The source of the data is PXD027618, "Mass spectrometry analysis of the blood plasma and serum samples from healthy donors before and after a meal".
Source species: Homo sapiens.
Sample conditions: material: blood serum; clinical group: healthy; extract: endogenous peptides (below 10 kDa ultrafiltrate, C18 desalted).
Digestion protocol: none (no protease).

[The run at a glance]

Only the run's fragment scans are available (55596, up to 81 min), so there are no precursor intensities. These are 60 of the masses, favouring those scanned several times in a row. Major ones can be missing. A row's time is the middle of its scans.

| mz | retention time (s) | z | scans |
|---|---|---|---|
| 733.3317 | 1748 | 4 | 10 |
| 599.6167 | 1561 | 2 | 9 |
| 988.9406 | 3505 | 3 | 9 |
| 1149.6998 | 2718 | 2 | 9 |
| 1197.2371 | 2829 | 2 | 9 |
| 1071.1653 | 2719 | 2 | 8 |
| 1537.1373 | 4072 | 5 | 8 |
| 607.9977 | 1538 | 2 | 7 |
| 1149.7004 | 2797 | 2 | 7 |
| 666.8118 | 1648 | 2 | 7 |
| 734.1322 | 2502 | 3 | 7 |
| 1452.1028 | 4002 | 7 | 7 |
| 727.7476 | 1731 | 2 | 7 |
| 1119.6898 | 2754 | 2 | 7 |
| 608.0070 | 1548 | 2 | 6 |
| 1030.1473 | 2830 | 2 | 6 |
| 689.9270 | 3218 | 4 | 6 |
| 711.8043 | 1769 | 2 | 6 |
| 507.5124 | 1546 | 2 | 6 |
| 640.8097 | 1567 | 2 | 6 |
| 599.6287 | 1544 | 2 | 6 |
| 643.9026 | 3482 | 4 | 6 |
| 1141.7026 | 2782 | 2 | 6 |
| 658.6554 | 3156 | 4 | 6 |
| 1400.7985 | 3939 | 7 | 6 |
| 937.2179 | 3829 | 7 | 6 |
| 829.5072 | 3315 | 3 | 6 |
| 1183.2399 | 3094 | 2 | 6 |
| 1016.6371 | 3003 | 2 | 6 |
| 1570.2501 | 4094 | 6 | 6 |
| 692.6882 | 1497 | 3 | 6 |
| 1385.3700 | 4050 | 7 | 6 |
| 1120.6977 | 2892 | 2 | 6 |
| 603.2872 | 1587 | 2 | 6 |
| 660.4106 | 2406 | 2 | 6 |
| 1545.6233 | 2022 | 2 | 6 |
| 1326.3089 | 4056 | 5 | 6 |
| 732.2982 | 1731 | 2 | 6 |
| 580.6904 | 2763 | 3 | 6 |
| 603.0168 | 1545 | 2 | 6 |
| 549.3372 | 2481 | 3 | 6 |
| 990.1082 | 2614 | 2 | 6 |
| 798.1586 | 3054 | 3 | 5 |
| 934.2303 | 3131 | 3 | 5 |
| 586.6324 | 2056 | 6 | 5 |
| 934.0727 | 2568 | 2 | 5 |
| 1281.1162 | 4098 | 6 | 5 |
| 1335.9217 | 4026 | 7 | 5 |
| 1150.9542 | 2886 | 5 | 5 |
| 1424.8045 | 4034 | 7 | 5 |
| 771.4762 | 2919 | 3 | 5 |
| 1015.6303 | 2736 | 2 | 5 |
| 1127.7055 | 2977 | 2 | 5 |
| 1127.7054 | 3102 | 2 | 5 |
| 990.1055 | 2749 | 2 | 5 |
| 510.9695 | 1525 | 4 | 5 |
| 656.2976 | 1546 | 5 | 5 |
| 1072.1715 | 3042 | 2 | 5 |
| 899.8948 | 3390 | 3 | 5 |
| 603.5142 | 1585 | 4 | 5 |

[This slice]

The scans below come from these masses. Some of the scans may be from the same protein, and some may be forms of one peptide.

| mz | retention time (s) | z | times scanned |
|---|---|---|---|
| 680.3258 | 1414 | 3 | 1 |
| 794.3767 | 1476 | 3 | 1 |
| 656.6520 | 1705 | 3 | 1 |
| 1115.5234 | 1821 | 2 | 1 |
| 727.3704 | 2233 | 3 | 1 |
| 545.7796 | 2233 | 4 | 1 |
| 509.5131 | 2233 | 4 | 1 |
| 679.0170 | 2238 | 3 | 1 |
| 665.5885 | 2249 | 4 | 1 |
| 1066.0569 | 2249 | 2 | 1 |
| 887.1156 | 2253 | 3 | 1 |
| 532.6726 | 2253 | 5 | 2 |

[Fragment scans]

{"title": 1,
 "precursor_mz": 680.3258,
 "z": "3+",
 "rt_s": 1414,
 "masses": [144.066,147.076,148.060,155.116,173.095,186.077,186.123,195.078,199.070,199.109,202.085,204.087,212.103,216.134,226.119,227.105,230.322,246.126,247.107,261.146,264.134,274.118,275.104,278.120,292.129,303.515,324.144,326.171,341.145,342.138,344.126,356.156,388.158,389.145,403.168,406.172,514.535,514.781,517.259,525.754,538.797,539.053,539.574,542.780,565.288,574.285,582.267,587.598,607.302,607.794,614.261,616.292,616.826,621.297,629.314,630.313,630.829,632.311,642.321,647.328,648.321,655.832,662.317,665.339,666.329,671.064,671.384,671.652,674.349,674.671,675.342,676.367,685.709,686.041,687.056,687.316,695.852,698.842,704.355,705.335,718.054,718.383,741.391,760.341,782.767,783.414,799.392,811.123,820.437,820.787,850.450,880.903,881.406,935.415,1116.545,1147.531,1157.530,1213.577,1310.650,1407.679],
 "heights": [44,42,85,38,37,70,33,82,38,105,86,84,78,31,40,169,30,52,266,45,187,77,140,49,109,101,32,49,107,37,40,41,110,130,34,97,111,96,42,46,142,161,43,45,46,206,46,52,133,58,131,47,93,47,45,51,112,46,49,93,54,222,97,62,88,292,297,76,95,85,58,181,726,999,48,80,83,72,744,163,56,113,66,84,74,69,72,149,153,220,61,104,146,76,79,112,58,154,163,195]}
Best match: QYNPEPPPPRTHYSNIE, probability 99%
Source protein: Calpain small subunit 1 (CAPNS1, P04632)
Interpreted peaks: 704.355 (y12++); 655.832 (y11++); 264.134 (a2); 1310.650 (y11); 881.406 (b15-NH3++); 275.104 (b2-NH3); 607.302 (y10++); 614.261 (b5-H2O); 389.145 (b3-NH3); 388.158 (b3-H2O); 292.129 (b2); 341.145 (int(NPE)); 880.903 (b15-H2O++); 406.172 (b3); 148.060 (y1); 1116.545 (y9); 274.118 (b2-H2O); 698.842 (b12-H2O++); 630.313 (b11-H2O++); 261.146 (y2)

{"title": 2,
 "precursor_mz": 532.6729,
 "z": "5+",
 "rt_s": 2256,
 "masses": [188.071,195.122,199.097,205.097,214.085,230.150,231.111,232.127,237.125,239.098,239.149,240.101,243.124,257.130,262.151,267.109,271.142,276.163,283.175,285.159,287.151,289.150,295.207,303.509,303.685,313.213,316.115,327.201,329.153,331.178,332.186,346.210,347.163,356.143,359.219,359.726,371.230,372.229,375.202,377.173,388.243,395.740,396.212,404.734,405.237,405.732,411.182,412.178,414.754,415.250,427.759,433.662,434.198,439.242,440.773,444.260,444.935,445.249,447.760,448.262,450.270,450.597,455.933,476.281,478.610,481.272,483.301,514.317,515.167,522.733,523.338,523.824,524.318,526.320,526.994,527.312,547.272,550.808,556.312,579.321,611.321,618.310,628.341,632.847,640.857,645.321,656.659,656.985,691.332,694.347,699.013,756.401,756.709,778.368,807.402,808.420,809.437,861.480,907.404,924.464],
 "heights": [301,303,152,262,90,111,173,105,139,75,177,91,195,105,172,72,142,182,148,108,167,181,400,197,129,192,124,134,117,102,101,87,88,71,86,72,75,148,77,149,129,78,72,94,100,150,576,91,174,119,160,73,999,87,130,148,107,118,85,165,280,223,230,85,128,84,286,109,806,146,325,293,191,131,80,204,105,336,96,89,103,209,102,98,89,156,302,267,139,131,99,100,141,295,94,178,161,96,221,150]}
Best match: YTKSVIDLRPEDVVHESGSLGDRS, probability 90%
Source protein: Synaptotagmin-like protein 4 (SYTL4, Q96C24)
Interpreted peaks: 434.198 (y4); 656.659 (y18+++); 778.368 (y8); 907.404 (y9); 618.310 (y17+++); 262.151 (y2); 377.173 (y3); 522.733 (y10++); 691.332 (y7); 237.125 (a2); 694.347 (y19+++); 579.321 (b5); 375.202 (b3-H2O)

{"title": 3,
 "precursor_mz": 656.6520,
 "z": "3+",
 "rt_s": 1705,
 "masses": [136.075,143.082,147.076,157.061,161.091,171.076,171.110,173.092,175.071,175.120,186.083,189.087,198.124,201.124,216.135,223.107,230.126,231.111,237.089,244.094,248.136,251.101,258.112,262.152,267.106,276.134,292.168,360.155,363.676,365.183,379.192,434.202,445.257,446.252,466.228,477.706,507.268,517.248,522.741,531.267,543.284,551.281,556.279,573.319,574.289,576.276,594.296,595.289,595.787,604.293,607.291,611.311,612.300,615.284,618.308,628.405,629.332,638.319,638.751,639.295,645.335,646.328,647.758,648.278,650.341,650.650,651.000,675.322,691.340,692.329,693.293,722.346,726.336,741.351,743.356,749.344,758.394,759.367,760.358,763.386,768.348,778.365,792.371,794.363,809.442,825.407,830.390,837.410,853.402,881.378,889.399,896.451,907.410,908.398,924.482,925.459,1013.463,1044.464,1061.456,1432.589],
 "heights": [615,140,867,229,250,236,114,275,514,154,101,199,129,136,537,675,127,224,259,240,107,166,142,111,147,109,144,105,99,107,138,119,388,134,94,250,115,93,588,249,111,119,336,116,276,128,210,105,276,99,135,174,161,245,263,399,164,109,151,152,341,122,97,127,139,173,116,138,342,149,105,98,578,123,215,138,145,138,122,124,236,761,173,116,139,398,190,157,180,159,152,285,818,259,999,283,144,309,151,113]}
Relative to scan 2, the neutral mass is about 691.39 Da lighter. The peaks in common include scan 2's y2, y4, y7, y8, y9, y10++ and y17+++.
Best match: DLRPEDVVHESGSLGDRS, probability 99%
Source protein: Synaptotagmin-like protein 4 (SYTL4, Q96C24)
Interpreted peaks: 924.482 (b8); 907.410 (y9); 778.365 (y8); 522.741 (y10++); 726.336 (b6); 825.407 (b7); 691.340 (y7); 1044.464 (y10); 595.787 (b10++); 618.308 (y17+++); 531.267 (b9++); 594.296 (b5-NH3); 611.311 (b5); 650.650 (p-H2O+++); 792.371 (y15++); 889.399 (y9-H2O); 759.367 (b14-NH3++); 201.124 (a2); 760.358 (y8-H2O); 434.202 (y4); 262.152 (y2); 360.155 (y3-NH3); 363.676 (b6++)

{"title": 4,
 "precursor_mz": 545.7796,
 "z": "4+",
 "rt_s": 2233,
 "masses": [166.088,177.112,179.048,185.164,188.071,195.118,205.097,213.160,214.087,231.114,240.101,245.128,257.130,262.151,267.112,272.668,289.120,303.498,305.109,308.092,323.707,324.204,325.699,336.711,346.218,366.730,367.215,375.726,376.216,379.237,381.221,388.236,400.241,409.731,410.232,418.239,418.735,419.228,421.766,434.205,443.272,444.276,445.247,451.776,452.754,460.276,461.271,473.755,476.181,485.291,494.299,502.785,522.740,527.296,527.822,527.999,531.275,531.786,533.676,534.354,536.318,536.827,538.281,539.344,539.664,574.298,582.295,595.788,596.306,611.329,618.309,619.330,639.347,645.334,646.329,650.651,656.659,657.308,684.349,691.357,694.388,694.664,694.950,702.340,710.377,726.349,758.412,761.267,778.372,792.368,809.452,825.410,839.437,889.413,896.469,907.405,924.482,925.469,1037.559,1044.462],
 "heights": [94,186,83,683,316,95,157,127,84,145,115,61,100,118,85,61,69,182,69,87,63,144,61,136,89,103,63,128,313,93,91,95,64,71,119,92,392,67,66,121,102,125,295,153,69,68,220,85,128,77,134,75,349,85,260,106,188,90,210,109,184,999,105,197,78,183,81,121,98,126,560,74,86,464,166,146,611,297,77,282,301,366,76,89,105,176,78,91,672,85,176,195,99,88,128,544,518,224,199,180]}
Against scan 3, the neutral mass is about 212.16 Da heavier. Shared peaks include that scan's y2, y4, y8, y9, y10, y10++, y15++ and y17+++. Shifted by that mass: that scan's b7 to 1037.559 (b9 here).
Best match: VIDLRPEDVVHESGSLGDRS, probability 90%
Source protein: Synaptotagmin-like protein 4 (SYTL4, Q96C24)
Interpreted peaks: 185.164 (a2); 778.372 (y8); 656.659 (y18+++); 618.309 (y17+++); 907.405 (y9); 522.740 (y10++); 1037.559 (b9); 1044.462 (y10); 213.160 (b2); 434.205 (y4); 262.151 (y2); 889.413 (y9-H2O); 792.368 (y15++); 245.128 (y2-NH3)

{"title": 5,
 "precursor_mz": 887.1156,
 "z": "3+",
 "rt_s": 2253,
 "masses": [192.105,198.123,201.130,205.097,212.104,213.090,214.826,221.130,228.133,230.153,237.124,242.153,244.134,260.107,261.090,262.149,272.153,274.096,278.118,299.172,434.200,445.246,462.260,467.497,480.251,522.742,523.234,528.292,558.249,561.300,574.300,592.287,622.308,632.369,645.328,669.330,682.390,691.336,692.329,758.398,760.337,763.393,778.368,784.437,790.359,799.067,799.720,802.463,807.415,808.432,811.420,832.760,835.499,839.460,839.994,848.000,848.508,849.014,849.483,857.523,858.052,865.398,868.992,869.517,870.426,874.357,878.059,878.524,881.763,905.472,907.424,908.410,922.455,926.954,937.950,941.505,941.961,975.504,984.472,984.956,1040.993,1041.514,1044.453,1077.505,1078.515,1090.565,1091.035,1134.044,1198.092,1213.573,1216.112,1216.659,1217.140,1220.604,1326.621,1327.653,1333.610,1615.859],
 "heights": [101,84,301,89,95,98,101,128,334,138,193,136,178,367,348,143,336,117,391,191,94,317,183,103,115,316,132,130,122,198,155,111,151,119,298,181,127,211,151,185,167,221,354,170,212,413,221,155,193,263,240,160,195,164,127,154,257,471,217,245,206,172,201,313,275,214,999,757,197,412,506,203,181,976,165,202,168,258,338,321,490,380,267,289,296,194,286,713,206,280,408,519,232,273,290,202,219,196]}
Same neutral mass as scan 2, in a different charge state and at about the same time. The peaks in common include that scan's y2, y4, y7, y8, y9 and y10++.
Best match: YTKSVIDLRPEDVVHESGSLGDRS, probability 90%
Source protein: Synaptotagmin-like protein 4 (SYTL4, Q96C24)
Interpreted peaks: 926.954 (y17++); 907.424 (y9); 778.368 (y8); 984.472 (y18++); 522.742 (y10++); 870.426 (y16++); 1044.453 (y10); 808.432 (b14++); 691.336 (y7); 1198.092 (y22++); 941.505 (b16++); 561.300 (b5-H2O); 1615.859 (b14); 1090.565 (y20++); 807.415 (b7); 237.124 (a2); 832.760 (y23+++); 262.149 (y2); 480.251 (b4); 434.200 (y4)

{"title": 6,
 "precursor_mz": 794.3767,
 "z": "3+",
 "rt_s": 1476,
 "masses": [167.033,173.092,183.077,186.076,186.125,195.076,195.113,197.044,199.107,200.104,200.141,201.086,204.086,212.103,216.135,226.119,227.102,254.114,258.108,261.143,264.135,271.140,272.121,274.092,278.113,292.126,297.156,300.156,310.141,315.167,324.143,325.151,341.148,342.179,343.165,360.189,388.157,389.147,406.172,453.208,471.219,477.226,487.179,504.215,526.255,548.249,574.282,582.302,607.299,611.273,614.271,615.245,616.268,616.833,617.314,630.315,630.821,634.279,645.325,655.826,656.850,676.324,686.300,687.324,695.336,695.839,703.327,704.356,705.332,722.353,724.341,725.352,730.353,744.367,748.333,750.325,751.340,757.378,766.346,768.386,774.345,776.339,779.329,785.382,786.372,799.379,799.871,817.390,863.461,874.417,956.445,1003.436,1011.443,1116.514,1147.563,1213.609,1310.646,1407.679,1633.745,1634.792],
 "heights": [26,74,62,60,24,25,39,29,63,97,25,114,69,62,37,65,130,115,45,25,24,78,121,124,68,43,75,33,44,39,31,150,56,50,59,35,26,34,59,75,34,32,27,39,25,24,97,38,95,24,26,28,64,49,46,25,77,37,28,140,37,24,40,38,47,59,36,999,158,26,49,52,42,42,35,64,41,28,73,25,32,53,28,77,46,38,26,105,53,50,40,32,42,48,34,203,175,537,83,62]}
Relative to scan 1, this peptide measures about 342.15 Da heavier. Recurring here: scan 1's y2, y10++, y11, y11++ and y12++. Moved by the same mass: scan 1's b2 to 634.279 (b6 here), b3 to 748.333 (b7 here).
Best match: EAAAQYNPEPPPPRTHYSNIE, probability 99%
Source protein: Calpain small subunit 1 (CAPNS1, P04632)
Interpreted peaks: 704.356 (y12++); 1407.679 (y12); 1213.609 (y10); 1310.646 (y11); 325.151 (b4-H2O); 655.826 (y11++); 227.102 (int(PE)); 272.121 (b3); 254.114 (b3-H2O); 201.086 (b2); 817.390 (y14++); 607.299 (y10++); 271.140 (int(AAQ)); 453.208 (b5-H2O); 173.092 (a2); 278.113 (int(YN)); 616.268 (b6-H2O); 199.107 (int(PE-CO)); 183.077 (b2-H2O); 212.103 (int(NP)); 343.165 (b4); 695.839 (y12-NH3++); 406.172 (int(QYN)); 874.417 (y15++); 695.336 (y12-H2O++); 292.126 (int(QY)); 751.340 (b14-NH3++); 195.113 (int(PP)); 315.167 (a4); 634.279 (b6); 748.333 (b7); 471.219 (b5); 388.157 (int(HYS)); 261.143 (y2); 264.135 (int(QY-CO))

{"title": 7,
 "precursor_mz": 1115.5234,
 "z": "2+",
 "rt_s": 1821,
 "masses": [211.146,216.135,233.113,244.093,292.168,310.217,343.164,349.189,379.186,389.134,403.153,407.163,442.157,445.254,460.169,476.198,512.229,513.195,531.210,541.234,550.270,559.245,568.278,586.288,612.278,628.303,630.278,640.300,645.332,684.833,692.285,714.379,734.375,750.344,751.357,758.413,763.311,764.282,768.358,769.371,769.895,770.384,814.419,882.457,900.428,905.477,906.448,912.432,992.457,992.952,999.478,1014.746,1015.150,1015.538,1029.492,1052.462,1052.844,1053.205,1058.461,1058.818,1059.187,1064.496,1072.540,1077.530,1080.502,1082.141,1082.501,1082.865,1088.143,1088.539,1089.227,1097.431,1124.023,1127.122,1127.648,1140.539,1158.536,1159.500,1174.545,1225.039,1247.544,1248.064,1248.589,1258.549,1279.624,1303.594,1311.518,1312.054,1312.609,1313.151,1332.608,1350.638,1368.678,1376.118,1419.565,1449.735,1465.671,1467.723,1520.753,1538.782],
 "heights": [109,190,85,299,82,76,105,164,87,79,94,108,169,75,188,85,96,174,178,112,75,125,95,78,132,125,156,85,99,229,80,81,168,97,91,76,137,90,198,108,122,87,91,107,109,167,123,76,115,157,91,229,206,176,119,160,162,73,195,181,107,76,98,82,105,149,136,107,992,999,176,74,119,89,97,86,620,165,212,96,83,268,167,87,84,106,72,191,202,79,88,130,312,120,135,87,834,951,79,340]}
Best match: SGSGPSLKGEEEPLVASEDGAVD, probability 99%
Source protein: Leukosialin (SPN, P16150)
Interpreted peaks: 1467.723 (b15); 1158.536 (b12); 1538.782 (b16); 1368.678 (b14); 244.093 (int(DGA)); 684.833 (b14++); 1312.609 (y13-H2O); 734.375 (b15++); 763.311 (y8); 1350.638 (b14-H2O); 628.303 (b13++); 769.895 (b16++); 1029.492 (b11); 900.428 (b10); 343.164 (y4-H2O); 1072.540 (y11); 568.278 (b7-H2O); 999.478 (b21++); 1449.735 (b15-H2O); 1140.539 (b12-H2O); 233.113 (y2); 476.198 (y5); 714.379 (b8); 692.285 (y7); 389.134 (int(SEDG)); 1520.753 (b16-H2O); 586.288 (b7); 310.217 (int(PLV))

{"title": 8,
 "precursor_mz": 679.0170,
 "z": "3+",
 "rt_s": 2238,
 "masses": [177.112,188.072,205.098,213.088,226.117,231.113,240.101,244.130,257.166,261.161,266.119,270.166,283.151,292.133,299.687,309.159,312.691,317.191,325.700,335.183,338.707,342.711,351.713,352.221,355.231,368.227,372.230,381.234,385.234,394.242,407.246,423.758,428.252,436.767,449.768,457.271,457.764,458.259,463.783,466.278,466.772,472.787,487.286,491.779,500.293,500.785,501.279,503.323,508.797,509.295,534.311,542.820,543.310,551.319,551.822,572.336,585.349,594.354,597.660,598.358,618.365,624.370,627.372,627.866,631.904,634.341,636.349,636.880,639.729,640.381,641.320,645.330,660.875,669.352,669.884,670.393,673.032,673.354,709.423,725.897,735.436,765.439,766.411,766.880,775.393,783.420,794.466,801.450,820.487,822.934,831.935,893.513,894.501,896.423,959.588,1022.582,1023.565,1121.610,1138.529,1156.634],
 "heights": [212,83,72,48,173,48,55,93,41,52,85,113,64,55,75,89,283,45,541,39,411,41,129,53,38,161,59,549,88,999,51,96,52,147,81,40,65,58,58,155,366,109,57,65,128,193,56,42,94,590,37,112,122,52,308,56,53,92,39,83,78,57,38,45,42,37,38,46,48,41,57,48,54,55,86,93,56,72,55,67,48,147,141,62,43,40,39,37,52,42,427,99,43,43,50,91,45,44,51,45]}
Best match: (+42.01)-SDKPDLSEVEKFDRSKL, probability 90%
Source protein: Thymosin beta-15A (TMSB15A, P0CG34)
Interpreted peaks: 831.935 (y14++); 765.439 (y6); 893.513 (y7); 1022.582 (y8); 618.365 (y5); 673.354 (p-NH3+++); 725.897 (y12++); 669.352 (y11++); 1121.610 (y9); 822.934 (y14-H2O++); 503.323 (y4); 783.420 (y13++); 597.660 (y15+++)

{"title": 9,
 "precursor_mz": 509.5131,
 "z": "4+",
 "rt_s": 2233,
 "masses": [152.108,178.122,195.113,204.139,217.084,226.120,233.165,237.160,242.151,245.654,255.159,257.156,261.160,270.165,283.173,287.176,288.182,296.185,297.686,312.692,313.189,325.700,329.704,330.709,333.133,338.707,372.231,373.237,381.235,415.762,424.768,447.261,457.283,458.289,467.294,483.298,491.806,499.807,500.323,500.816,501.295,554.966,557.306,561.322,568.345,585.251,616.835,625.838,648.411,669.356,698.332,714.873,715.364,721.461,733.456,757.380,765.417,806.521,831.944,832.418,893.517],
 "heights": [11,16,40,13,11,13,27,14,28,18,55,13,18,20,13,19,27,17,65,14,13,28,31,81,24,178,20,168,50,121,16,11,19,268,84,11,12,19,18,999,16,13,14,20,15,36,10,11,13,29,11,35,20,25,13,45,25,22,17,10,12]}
The same neutral mass as scan 8, at another charge and at about the same time. Recurring here: that scan's y7, y11++ and y14++.
Best match: (+42.01)-SDKPDLSEVEKFDRSKL, probability 90%
Source protein: Thymosin beta-15A (TMSB15A, P0CG34)
Interpreted peaks: 585.251 (b5); 669.356 (y11++); 765.417 (y6); 561.322 (y9++); 831.944 (y14++); 554.966 (y14+++); 893.517 (y7); 447.261 (y7++); 625.838 (y10++); 698.332 (b6); 217.084 (a2); 616.835 (y10-H2O++)

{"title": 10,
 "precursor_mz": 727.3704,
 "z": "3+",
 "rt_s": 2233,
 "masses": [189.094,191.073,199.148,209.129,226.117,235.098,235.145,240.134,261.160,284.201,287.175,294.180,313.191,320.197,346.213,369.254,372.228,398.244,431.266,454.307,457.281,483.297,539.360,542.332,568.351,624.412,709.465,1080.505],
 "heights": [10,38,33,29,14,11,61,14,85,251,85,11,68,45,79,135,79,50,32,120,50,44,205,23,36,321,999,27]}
Best match: VIDLRPEDVVHESGSLGDRS, probability 60%
Source protein: Synaptotagmin-like protein 4 (SYTL4, Q96C24), if the peptide is right
Interpreted peaks: 189.094 (y3++)

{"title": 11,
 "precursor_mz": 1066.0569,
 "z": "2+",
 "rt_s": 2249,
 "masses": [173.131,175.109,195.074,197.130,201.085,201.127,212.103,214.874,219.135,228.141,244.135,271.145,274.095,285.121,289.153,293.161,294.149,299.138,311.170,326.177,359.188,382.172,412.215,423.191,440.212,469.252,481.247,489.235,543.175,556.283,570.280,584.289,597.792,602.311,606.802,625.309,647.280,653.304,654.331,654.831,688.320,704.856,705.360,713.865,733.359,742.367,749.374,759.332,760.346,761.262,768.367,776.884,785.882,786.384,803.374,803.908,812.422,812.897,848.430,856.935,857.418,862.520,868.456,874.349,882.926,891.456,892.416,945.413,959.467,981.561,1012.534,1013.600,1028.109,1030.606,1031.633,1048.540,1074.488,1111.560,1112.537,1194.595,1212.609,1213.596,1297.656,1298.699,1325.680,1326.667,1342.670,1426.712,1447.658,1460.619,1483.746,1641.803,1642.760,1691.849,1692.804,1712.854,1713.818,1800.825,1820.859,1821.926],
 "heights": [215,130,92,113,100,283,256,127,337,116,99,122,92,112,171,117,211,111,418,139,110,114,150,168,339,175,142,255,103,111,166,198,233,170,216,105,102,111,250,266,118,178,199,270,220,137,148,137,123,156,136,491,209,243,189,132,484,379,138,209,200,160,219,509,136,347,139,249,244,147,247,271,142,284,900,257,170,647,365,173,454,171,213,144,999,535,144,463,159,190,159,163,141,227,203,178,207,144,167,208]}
Best match: NPVEGSSGRQVTITGSAASISL, probability 99%
Source protein: Poly(rC)-binding protein 1 (PCBP1, Q15365)
Interpreted peaks: 1325.680 (b13); 1111.560 (b11); 776.884 (b16-H2O++); 812.422 (b17-H2O++); 1426.712 (b14); 1212.609 (b12); 311.170 (b3); 812.897 (b17-NH3++); 891.456 (b19-H2O++); 440.212 (b4); 219.135 (y2); 201.127 (y2-H2O); 713.865 (b14++); 654.831 (b13-NH3++); 212.103 (b2); 654.331 (b13-H2O++); 786.384 (b16++ iso1); 597.792 (b12-H2O++); 733.359 (b15-H2O++); 606.802 (b12++); 294.149 (b3-NH3); 856.935 (b18++); 785.882 (b16++); 705.360 (b14-NH3++); 1712.854 (b18); 704.856 (b14-H2O++); 1194.595 (b12-H2O); 423.191 (b4-NH3); 1641.803 (b17); 1483.746 (b15); 412.215 (a4); 848.430 (b18-NH3++); 742.367 (b15++); 293.161 (b3-H2O); 197.130 (int(PV)); 556.283 (b11++); 195.074 (b2-NH3)

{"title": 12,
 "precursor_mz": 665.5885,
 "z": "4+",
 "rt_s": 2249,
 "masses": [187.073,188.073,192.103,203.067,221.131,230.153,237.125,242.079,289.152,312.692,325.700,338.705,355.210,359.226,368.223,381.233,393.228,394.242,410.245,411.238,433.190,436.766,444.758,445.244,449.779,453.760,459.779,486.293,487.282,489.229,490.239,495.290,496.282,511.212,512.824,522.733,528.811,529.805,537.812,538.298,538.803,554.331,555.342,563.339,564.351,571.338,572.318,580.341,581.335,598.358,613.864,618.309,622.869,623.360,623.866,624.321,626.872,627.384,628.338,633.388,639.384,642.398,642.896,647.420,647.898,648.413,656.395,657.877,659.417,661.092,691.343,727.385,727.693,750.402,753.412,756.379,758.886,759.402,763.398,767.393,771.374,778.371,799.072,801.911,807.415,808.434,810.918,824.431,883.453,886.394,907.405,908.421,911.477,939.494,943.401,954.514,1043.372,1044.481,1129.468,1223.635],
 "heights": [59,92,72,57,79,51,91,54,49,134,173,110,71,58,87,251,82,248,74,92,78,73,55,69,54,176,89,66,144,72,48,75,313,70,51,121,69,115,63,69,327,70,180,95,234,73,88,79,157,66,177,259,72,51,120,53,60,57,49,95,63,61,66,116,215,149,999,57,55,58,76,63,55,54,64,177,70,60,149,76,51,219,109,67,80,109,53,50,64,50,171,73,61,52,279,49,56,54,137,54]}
The same neutral mass as scan 5, in a different charge state and at about the same time. Shared peaks include that scan's b7, b14++, y7, y8, y9 and y10++.
Best match: YTKSVIDLRPEDVVHESGSLGDRS, probability 90%
Source protein: Synaptotagmin-like protein 4 (SYTL4, Q96C24)
Interpreted peaks: 538.803 (b9++); 618.309 (y17+++); 778.371 (y8); 756.379 (y21+++); 907.405 (y9); 522.733 (y10++); 529.805 (b9-H2O++); 799.072 (y22+++); 808.434 (b14++); 237.125 (a2); 807.415 (b7); 691.343 (y7); 661.092 (p-H2O++++); 1044.481 (y10); 750.402 (b13-NH3++)

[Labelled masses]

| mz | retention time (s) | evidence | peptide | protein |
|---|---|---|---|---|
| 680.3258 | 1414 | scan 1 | QYNPEPPPPRTHYSNIE | CAPNS1 |
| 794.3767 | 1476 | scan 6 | EAAAQYNPEPPPPRTHYSNIE | CAPNS1 |
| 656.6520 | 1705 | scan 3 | DLRPEDVVHESGSLGDRS | SYTL4 |
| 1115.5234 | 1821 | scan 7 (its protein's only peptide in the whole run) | SGSGPSLKGEEEPLVASEDGAVD | SPN (rests on one peptide) |
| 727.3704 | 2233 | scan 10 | VIDLRPEDVVHESGSLGDRS (uncertain) | SYTL4, if the peptide is right |
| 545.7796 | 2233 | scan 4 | VIDLRPEDVVHESGSLGDRS | SYTL4 |
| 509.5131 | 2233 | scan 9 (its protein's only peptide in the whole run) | (+42.01)-SDKPDLSEVEKFDRSKL | TMSB15A (rests on one peptide) |
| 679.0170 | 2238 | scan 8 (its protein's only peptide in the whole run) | (+42.01)-SDKPDLSEVEKFDRSKL | TMSB15A (rests on one peptide) |
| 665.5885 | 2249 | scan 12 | YTKSVIDLRPEDVVHESGSLGDRS | SYTL4 |
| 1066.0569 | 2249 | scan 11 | NPVEGSSGRQVTITGSAASISL | PCBP1 |
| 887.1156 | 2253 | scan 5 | YTKSVIDLRPEDVVHESGSLGDRS | SYTL4 |
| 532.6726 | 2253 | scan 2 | YTKSVIDLRPEDVVHESGSLGDRS | SYTL4 |

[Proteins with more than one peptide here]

- Scans 1 and 6: 2 peptides of Calpain small subunit 1 (CAPNS1, P04632). These scans cover residues 71-91 of its 268 residues.
- Scans 2, 3, 4, 5 and 12: 3 peptides of Synaptotagmin-like protein 4 (SYTL4, Q96C24). These scans cover residues 271-294 of its 671 residues. Scan 10 may belong here too.